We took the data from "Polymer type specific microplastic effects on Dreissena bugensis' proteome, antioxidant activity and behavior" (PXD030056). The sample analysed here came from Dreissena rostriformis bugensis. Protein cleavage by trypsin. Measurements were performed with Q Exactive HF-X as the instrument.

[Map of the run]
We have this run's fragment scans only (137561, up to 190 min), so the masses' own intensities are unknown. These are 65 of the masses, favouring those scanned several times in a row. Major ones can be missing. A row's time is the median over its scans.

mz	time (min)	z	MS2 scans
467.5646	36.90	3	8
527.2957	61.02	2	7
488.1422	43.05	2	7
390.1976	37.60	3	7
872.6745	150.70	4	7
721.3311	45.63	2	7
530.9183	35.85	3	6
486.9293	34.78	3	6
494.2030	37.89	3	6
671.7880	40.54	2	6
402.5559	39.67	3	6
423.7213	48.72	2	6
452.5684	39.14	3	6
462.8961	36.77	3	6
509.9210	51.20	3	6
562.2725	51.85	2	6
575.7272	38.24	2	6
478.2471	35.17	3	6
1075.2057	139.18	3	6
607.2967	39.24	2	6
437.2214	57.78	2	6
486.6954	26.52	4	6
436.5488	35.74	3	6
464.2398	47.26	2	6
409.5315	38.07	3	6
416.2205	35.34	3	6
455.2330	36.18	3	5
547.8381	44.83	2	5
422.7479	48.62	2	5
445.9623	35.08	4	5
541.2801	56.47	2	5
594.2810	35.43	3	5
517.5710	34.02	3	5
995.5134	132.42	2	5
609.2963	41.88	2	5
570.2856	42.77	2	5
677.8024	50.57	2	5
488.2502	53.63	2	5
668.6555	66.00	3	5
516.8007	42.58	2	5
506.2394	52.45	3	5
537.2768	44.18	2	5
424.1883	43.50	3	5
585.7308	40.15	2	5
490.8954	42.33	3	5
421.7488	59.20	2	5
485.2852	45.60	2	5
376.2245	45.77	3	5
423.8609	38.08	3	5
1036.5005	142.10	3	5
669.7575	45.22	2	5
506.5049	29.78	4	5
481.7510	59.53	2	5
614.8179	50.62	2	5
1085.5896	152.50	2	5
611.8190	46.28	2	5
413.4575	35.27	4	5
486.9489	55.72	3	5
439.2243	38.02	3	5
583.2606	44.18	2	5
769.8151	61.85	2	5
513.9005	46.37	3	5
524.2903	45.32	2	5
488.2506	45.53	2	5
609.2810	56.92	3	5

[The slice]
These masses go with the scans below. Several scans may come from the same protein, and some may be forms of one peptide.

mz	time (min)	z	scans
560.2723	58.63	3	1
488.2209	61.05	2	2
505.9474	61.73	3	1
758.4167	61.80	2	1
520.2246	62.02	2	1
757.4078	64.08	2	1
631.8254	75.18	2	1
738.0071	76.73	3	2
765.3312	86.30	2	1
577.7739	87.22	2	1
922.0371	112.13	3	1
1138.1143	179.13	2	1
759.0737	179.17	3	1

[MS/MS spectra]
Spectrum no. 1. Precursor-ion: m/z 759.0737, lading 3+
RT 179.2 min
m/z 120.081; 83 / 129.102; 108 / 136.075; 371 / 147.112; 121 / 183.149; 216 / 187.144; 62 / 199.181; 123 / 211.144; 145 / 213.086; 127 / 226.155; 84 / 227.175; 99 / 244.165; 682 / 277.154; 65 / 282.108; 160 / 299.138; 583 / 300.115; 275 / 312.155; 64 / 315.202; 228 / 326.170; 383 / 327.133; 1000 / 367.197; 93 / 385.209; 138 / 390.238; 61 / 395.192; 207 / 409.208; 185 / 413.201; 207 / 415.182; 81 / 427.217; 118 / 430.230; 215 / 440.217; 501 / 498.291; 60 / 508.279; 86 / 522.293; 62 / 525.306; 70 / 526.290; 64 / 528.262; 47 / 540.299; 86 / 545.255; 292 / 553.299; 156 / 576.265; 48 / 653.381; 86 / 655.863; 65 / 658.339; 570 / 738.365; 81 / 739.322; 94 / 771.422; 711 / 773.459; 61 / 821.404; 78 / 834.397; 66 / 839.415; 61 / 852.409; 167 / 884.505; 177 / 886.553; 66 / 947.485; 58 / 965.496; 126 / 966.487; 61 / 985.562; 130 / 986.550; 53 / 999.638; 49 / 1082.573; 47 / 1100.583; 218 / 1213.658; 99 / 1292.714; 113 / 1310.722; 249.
What it could be:
1. YYILPDSLPLDTLLIDDAPK (confidence 99%)
From: Small nuclear ribonucleoprotein Sm D1 (DPMN_171208, A0A9D4DXN8, Dreissena polymorpha)
What each peak is: 147.112 [y1] | 244.165 [y2] | 315.202 [y3] | 430.230 [y4] | 545.255 [y5] | 658.339 [y6] | 771.422 [y7] | 884.505 [y8] | 985.562 [y9] | 1100.583 [y10] | 1213.658 [y11] | 1310.722 [y12] | 655.863 [y12++] | 327.133 [b2] | 440.217 [b3] | 553.299 [b4] | 852.409 [b7] | 965.496 [b8] | 129.102 [y1-H2O] | 226.155 [y2-H2O] | 413.201 [y4-NH3] | 1082.573 [y10-H2O] | 1292.714 [y12-H2O] | 834.397 [b7-H2O] | 947.485 [b8-H2O] | 299.138 [a2] | 525.306 [a4] | 183.149 [internal LP-CO] | 199.181 [internal IL-CO] | 211.144 [internal LP] | 213.086 [internal PD] | 227.175 [internal IL] | 277.154 [internal YI] | 326.170 [internal LPD] | 390.238 [internal YIL] | 415.182 [internal IDDA] | 427.217 [internal PLDT] | 540.299 [internal PLDTL] | 653.381 [internal PLDTLL] | 136.075 [imm. Y]

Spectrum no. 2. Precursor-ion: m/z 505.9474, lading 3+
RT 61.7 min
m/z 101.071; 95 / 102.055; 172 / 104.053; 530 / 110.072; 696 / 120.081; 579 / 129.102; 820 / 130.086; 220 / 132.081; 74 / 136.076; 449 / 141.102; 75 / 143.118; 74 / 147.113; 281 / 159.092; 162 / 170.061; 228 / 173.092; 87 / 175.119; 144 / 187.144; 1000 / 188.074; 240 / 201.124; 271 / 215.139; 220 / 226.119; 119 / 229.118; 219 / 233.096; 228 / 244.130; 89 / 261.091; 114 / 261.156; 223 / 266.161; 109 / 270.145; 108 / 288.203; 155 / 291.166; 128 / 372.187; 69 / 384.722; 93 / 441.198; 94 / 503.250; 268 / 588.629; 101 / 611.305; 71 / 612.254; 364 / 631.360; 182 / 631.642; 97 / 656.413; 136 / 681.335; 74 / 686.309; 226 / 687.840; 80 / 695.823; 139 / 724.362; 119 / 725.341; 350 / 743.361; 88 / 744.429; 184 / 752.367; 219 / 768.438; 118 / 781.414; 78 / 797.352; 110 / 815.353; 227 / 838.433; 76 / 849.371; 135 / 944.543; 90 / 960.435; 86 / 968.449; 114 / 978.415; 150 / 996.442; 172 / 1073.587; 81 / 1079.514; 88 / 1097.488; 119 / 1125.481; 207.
What it could be:
1. TIVEETVIKPDGSK (confidence 99%)
From: SCP domain-containing protein (DPMN_150565, A0A9D4FDJ4, Dreissena polymorpha)
What each peak is: 147.113 [y1] | 291.166 [y3] | 503.250 [y5] | 744.429 [y7] | 944.543 [y9] | 1073.587 [y10] | 215.139 [b2] | 129.102 [y1-H2O] | 130.086 [y1-NH3] | 187.144 [a2] | 102.055 [imm. E]

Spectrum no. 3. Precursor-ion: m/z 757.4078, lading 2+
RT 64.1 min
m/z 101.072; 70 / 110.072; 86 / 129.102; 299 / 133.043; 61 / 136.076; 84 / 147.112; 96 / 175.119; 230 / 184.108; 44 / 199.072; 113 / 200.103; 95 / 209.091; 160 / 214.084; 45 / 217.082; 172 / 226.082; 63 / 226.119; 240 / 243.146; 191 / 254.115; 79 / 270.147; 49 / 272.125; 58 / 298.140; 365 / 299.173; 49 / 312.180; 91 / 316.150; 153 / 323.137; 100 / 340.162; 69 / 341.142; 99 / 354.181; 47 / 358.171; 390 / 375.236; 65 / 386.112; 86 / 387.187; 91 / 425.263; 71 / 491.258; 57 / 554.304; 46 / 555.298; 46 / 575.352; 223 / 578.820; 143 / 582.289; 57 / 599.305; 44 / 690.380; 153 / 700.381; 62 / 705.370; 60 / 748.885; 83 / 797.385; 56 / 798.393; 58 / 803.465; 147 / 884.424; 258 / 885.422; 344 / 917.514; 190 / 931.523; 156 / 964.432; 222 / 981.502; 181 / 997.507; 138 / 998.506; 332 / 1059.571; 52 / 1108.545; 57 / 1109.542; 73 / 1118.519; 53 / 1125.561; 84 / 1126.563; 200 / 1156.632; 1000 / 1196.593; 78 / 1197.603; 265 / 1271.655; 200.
What it could be:
1. NKDPQQLDSLSIR (confidence 90%)
From: Small nuclear ribonucleoprotein Sm D1 (DPMN_171208, A0A9D4DXN8, Dreissena polymorpha)
What each peak is: 175.119 [y1] | 375.236 [y3] | 575.352 [y5] | 690.380 [y6] | 803.465 [y7] | 931.523 [y8] | 1059.571 [y9] | 1156.632 [y10] | 578.820 [y10++] | 1271.655 [y11] | 700.381 [y12++] | 243.146 [b2] | 358.171 [b3] | 226.119 [b2-NH3] | 340.162 [b3-H2O] | 341.142 [b3-NH3] | 748.885 [prec-NH3++] | 582.289 [internal PQQLD] | 101.072 [imm. Q]
Likely interfering peptide: DTVAQLSNEEIHR (2+), giving 217.082 [b2] | 312.180 [y2] | 316.150 [b3] | 387.187 [b4] | 425.263 [y3] | 554.304 [y4] | 797.385 [y6] | 884.424 [y7] | 997.507 [y8] | 1125.561 [y9]

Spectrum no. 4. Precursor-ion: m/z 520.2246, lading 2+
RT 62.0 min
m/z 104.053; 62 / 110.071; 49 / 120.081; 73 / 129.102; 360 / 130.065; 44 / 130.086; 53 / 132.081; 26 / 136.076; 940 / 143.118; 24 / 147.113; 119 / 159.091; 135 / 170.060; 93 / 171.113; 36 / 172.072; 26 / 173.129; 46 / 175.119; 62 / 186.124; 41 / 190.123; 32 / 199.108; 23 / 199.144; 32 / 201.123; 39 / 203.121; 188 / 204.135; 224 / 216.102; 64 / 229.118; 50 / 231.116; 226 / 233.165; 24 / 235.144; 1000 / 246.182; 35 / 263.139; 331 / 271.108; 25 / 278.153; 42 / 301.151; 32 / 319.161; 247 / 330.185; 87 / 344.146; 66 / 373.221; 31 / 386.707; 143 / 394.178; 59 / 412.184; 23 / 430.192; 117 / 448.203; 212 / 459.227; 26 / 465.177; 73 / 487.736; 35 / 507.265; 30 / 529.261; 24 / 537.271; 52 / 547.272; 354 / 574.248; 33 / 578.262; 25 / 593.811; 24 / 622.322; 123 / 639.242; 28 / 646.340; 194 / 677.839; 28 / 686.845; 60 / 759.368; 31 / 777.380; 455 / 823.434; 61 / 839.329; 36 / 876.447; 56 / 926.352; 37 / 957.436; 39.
What it could be:
1. LSAEDMDMK (confidence 90%)
From: Uncharacterized protein (DPMN_138363, A0A9D4G6Y9, Dreissena polymorpha)
What each peak is: 147.113 [y1] | 278.153 [y2] | 639.242 [y5] | 839.329 [y7] | 926.352 [y8] | 201.123 [b2] | 129.102 [y1-H2O] | 130.086 [y1-NH3] | 173.129 [a2] | 104.053 [imm. M]

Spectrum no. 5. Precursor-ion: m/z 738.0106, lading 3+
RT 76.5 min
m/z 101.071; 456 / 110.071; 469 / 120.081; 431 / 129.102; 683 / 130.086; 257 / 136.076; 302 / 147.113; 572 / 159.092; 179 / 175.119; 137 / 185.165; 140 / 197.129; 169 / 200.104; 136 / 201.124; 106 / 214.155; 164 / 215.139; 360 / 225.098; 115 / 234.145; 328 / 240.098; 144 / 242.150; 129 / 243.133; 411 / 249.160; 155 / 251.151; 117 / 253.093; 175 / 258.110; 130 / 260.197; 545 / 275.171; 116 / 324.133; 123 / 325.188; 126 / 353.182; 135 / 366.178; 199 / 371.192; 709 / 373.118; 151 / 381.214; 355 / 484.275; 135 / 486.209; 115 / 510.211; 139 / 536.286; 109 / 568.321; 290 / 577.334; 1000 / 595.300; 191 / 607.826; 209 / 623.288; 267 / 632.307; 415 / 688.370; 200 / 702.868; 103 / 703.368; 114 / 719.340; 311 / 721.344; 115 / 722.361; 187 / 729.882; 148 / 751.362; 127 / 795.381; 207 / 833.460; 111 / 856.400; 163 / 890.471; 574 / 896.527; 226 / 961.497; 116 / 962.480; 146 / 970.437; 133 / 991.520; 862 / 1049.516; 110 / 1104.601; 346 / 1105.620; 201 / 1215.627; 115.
What it could be:
1. WADHLVATNSFNHSPC[Carbamidomethyl]DLK (confidence 99%)
From: SCP domain-containing protein (DPMN_150565, A0A9D4FDJ4, Dreissena polymorpha)
What each peak is: 147.113 [y1] | 260.197 [y2] | 632.307 [y5] | 719.340 [y6] | 856.400 [y7] | 970.437 [y8] | 795.381 [y14++] | 510.211 [b4] | 623.288 [b5] | 722.361 [b6] | 129.102 [y1-H2O] | 130.086 [y1-NH3] | 595.300 [a5] | 324.133 [internal ADH] | 366.178 [internal DHL] | 373.118 [internal PC[Carbamidomethyl]D] | 486.209 [internal SFNH] | 110.071 [imm. H] | 120.081 [imm. F] | 159.092 [imm. W]

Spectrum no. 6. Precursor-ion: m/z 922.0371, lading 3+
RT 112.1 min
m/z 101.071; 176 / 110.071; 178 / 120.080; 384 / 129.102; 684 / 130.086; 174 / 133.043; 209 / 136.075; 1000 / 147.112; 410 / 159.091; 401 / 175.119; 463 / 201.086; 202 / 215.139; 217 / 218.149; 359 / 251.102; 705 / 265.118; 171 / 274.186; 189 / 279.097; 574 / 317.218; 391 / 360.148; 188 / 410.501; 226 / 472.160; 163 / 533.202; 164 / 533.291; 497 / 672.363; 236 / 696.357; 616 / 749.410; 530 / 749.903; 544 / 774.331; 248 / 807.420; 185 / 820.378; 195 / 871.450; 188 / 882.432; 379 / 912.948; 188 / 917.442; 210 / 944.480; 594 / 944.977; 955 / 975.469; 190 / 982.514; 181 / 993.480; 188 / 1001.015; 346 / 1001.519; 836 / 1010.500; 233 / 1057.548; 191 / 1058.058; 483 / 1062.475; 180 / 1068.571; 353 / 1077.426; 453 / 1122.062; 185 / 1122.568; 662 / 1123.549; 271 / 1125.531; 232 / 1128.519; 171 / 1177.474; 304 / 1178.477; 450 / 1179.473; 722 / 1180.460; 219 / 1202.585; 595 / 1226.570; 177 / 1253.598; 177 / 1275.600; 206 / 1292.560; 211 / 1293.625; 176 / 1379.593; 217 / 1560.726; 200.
What it could be:
1. YDSSMTEYTGQDC[Carbamidomethyl]TDQWYSEVAK (confidence 90%)
From: SCP domain-containing protein (DPMN_150565, A0A9D4FDJ4, Dreissena polymorpha)
What each peak is: 147.112 [y1] | 218.149 [y2] | 317.218 [y3] | 533.291 [y5] | 696.357 [y6] | 882.432 [y7] | 1010.500 [y8] | 1125.531 [y9] | 1226.570 [y10] | 279.097 [b2] | 129.102 [y1-H2O] | 130.086 [y1-NH3] | 993.480 [y8-NH3] | 251.102 [a2] | 101.071 [imm. Q] | 133.043 [imm. C(cam)] | 136.075 [imm. Y] | 159.091 [imm. W]

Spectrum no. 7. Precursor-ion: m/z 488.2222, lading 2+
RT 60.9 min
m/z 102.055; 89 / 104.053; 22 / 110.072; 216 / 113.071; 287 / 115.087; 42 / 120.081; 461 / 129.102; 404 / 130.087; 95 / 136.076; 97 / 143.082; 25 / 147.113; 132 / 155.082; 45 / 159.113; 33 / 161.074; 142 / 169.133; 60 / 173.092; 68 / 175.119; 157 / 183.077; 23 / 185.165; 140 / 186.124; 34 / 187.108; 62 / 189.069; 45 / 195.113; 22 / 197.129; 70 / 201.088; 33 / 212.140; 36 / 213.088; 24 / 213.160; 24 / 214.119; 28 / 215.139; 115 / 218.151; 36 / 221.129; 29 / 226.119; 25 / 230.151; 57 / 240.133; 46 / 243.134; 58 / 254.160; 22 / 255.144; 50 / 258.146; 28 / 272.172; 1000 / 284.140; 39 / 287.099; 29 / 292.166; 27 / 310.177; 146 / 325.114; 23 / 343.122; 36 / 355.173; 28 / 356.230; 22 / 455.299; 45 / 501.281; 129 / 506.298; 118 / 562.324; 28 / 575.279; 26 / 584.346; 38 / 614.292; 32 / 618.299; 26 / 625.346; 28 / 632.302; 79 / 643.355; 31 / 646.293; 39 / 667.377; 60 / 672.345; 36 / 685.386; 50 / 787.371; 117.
What it could be:
1. HDFSSEPR with an M+1 precursor (confidence 30%)
From: SCP domain-containing protein (DPMN_150565, A0A9D4FDJ4, Dreissena polymorpha), if the peptide is right
What each peak is: 175.119 [y1] | 272.172 [y2] | 575.279 [y5] | 254.160 [y2-H2O] | 255.144 [y2-NH3] | 102.055 [imm. E] | 110.072 [imm. H] | 120.081 [imm. F]

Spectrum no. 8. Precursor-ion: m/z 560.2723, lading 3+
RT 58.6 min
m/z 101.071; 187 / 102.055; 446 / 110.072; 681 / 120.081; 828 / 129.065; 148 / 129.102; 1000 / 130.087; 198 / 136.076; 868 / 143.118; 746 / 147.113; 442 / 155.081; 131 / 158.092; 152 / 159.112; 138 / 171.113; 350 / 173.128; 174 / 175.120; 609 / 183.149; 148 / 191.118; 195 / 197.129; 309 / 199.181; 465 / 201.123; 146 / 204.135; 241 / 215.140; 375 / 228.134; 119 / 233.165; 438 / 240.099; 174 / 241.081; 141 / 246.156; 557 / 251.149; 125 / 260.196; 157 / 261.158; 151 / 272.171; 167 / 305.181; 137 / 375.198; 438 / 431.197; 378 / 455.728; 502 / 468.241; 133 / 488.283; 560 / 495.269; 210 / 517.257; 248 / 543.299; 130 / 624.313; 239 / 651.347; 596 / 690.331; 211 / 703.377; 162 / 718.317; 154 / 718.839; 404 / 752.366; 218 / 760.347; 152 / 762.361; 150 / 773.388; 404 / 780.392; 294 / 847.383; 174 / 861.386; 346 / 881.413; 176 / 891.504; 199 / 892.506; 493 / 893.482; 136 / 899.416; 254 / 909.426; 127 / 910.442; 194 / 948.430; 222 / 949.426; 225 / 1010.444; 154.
What it could be:
1. ELNREQEEYLEAR (confidence 99%)
From: Uncharacterized protein (DPMN_138363, A0A9D4G6Y9, Dreissena polymorpha)
What each peak is: 175.120 [y1] | 246.156 [y2] | 375.198 [y3] | 488.283 [y4] | 651.347 [y5] | 780.392 [y6] | 909.426 [y7] | 718.839 [y11++] | 517.257 [y12+++] | 899.416 [b7] | 158.092 [y1-NH3] | 495.269 [b4-H2O] | 624.313 [b5-H2O] | 752.366 [b6-H2O] | 881.413 [b7-H2O] | 1010.444 [b8-H2O] | 102.055 [a1] | 215.140 [a2] | 101.071 [imm. Q] | 136.076 [imm. Y]

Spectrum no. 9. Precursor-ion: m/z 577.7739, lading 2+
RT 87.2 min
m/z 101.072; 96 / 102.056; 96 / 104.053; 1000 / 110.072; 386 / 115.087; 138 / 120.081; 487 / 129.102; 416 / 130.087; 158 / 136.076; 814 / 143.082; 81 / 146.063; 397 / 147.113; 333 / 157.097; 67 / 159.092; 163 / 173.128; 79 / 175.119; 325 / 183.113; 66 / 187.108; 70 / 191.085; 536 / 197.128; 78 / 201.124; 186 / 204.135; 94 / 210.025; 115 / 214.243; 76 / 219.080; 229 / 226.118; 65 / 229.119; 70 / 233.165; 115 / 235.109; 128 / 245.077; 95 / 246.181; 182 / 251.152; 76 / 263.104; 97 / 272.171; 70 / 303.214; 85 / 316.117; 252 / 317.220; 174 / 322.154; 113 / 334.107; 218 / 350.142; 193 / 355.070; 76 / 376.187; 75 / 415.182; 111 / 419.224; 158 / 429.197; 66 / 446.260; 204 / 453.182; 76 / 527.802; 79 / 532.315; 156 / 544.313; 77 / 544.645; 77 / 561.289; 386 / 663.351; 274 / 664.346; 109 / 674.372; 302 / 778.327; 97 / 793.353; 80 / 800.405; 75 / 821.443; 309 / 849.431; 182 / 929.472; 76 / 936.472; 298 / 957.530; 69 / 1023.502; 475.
What it could be:
1. MSDFIDEAVK (confidence 99%)
From: SCP domain-containing protein (DPMN_150565, A0A9D4FDJ4, Dreissena polymorpha)
What each peak is: 147.113 [y1] | 246.181 [y2] | 317.220 [y3] | 446.260 [y4] | 561.289 [y5] | 674.372 [y6] | 821.443 [y7] | 936.472 [y8] | 1023.502 [y9] | 219.080 [b2] | 334.107 [b3] | 129.102 [y1-H2O] | 130.087 [y1-NH3] | 191.085 [a2] | 201.124 [internal ID-CO] | 229.119 [internal ID] | 235.109 [internal DF-CO] | 245.077 [internal DE] | 263.104 [internal DF] | 316.117 [internal DEA] | 376.187 [internal DFI] | 415.182 [internal DEAV] | 429.197 [internal IDEA] | 102.056 [imm. E] | 104.053 [imm. M] | 120.081 [imm. F]

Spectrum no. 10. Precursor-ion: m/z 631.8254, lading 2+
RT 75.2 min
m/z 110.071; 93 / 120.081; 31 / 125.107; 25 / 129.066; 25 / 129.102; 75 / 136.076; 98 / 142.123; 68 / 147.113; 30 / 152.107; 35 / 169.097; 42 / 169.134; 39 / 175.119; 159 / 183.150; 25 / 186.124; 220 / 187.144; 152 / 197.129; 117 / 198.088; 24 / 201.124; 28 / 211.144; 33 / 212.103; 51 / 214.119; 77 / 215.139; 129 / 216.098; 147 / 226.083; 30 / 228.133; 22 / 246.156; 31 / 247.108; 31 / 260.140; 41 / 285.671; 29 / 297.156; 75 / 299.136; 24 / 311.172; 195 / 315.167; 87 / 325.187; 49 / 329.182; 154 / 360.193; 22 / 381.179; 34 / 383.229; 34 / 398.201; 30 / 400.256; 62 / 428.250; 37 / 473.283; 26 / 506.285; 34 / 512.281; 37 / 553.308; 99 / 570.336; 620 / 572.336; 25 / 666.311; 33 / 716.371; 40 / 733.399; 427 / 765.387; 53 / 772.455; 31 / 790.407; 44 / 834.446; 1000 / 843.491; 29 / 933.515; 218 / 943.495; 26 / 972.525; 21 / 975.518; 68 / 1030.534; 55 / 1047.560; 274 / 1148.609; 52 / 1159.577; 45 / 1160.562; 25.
What it could be: unassigned

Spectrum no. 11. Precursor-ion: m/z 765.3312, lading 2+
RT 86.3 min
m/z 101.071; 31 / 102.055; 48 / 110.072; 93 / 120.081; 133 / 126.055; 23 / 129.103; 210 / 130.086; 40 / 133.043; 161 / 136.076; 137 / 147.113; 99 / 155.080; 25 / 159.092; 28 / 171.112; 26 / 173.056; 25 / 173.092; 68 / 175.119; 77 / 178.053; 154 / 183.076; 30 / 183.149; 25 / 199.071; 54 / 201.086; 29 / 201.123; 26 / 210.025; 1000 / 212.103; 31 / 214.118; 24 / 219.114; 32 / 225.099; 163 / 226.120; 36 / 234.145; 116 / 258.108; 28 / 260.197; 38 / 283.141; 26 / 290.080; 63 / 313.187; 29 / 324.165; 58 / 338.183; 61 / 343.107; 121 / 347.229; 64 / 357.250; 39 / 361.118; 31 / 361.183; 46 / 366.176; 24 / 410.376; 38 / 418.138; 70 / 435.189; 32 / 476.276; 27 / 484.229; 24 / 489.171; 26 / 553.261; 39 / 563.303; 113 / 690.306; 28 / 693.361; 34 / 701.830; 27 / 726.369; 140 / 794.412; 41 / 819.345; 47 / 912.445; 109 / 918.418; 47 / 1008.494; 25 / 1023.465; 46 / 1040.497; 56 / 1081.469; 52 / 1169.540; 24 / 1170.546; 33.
What it could be:
1. EAC[Carbamidomethyl]EQWYSEISK (confidence 99%)
From: SCP domain-containing protein (DPMN_150565, A0A9D4FDJ4, Dreissena polymorpha)
What each peak is: 147.113 [y1] | 234.145 [y2] | 347.229 [y3] | 476.276 [y4] | 563.303 [y5] | 726.369 [y6] | 912.445 [y7] | 1040.497 [y8] | 1169.540 [y9] | 201.086 [b2] | 361.118 [b3] | 129.103 [y1-H2O] | 130.086 [y1-NH3] | 1023.465 [y8-NH3] | 183.076 [b2-H2O] | 343.107 [b3-H2O] | 102.055 [a1] | 173.092 [a2] | 418.138 [internal C[Carbamidomethyl]EQ] | 101.071 [imm. Q] | 133.043 [imm. C(cam)] | 136.076 [imm. Y] | 159.092 [imm. W] | 1170.546 [y9 isotope]

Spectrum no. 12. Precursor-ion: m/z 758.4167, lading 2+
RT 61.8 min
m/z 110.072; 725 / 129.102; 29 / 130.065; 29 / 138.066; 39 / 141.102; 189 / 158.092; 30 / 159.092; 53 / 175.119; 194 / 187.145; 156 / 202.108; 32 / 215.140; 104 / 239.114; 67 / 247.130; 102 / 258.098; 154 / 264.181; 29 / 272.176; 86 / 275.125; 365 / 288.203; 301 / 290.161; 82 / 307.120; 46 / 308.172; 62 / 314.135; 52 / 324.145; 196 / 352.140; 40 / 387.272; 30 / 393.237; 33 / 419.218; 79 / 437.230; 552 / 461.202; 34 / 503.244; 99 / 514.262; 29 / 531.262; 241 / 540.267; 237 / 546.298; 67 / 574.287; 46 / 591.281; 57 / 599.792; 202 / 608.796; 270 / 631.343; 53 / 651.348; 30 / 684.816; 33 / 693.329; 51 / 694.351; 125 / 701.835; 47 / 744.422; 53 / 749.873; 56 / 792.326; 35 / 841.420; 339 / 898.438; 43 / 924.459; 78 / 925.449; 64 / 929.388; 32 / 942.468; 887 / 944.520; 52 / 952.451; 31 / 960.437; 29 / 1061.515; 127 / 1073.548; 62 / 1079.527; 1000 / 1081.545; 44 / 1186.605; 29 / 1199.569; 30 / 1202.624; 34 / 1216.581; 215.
Same neutral mass as scan 2, at another charge and at about the same time. Recurring here: scan 2's b2, y5 and y7.
What it could be:
1. TIVEETVIKPDGSK (confidence 90%)
From: SCP domain-containing protein (DPMN_150565, A0A9D4FDJ4, Dreissena polymorpha)
What each peak is: 503.244 [y5] | 631.343 [y6] | 744.422 [y7] | 1202.624 [y11] | 651.348 [y12++] | 215.140 [b2] | 129.102 [y1-H2O] | 187.145 [a2]

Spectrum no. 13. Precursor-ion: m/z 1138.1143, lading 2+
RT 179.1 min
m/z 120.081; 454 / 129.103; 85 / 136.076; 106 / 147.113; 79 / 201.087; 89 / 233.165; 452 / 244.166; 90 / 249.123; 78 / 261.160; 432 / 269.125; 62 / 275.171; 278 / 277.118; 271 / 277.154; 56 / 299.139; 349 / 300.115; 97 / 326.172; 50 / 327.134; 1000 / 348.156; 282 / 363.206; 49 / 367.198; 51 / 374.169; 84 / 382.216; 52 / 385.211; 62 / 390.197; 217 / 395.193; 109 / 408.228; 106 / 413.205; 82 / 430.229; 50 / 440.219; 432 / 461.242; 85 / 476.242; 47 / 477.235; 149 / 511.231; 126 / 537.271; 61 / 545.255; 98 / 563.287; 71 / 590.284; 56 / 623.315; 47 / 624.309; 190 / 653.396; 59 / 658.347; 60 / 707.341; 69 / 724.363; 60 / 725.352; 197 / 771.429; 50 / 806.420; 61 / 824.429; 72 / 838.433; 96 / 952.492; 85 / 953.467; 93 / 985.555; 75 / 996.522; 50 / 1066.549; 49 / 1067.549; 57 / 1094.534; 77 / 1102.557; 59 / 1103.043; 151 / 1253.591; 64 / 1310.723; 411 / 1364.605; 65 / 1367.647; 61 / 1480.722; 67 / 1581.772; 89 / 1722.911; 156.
Same neutral mass as scan 1, in a different charge state and at about the same time. Recurring here: that scan's y1, y2, y4, y5, y6, y7, y9 and y12.
What it could be:
1. YYILPDSLPLDTLLIDDAPK (confidence 99%)
From: Small nuclear ribonucleoprotein Sm D1 (DPMN_171208, A0A9D4DXN8, Dreissena polymorpha)
What each peak is: 147.113 [y1] | 244.166 [y2] | 430.229 [y4] | 545.255 [y5] | 658.347 [y6] | 771.429 [y7] | 985.555 [y9] | 1310.723 [y12] | 1722.911 [y16] | 327.134 [b2] | 440.219 [b3] | 129.103 [y1-H2O] | 413.205 [y4-NH3] | 299.139 [a2] | 326.172 [internal LPD] | 136.076 [imm. Y]

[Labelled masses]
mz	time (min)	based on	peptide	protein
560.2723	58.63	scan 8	ELNREQEEYLEAR	Uncharacterized protein (A0A9D4G6Y9)
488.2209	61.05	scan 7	HDFSSEPR with an M+1 precursor (only a guess)	SCP domain-containing protein (A0A9D4FDJ4), if the peptide is right
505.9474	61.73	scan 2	TIVEETVIKPDGSK	SCP domain-containing protein (A0A9D4FDJ4)
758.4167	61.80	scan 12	TIVEETVIKPDGSK	SCP domain-containing protein (A0A9D4FDJ4)
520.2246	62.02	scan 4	LSAEDMDMK	Uncharacterized protein (A0A9D4G6Y9)
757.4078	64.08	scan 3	NKDPQQLDSLSIR	Small nuclear ribonucleoprotein Sm D1 (A0A9D4DXN8)
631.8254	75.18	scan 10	unknown	-
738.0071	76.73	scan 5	WADHLVATNSFNHSPC[Carbamidomethyl]DLK	SCP domain-containing protein (A0A9D4FDJ4)
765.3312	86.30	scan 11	EAC[Carbamidomethyl]EQWYSEISK	SCP domain-containing protein (A0A9D4FDJ4)
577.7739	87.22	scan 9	MSDFIDEAVK	SCP domain-containing protein (A0A9D4FDJ4)
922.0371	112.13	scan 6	YDSSMTEYTGQDC[Carbamidomethyl]TDQWYSEVAK	SCP domain-containing protein (A0A9D4FDJ4)
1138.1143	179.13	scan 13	YYILPDSLPLDTLLIDDAPK	Small nuclear ribonucleoprotein Sm D1 (A0A9D4DXN8)
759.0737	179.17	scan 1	YYILPDSLPLDTLLIDDAPK	Small nuclear ribonucleoprotein Sm D1 (A0A9D4DXN8)

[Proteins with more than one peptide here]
- Scans 1, 3 and 13: 2 peptides of Small nuclear ribonucleoprotein Sm D1 (DPMN_171208, A0A9D4DXN8, Dreissena polymorpha). These scans cover residues 49-61 and 67-86 of its 125 residues.
- Scans 2, 5, 6, 9, 11 and 12: 5 peptides of SCP domain-containing protein (DPMN_150565, A0A9D4FDJ4, Dreissena polymorpha). These scans cover residues 43-61, 73-95, 212-225, 282-291 and 359-370 of its 433 residues. Scan 7 may belong here too.
- Scans 4 and 8: 2 peptides of Uncharacterized protein (DPMN_138363, A0A9D4G6Y9, Dreissena polymorpha). These scans cover residues 88-100 and 364-372 of its 465 residues.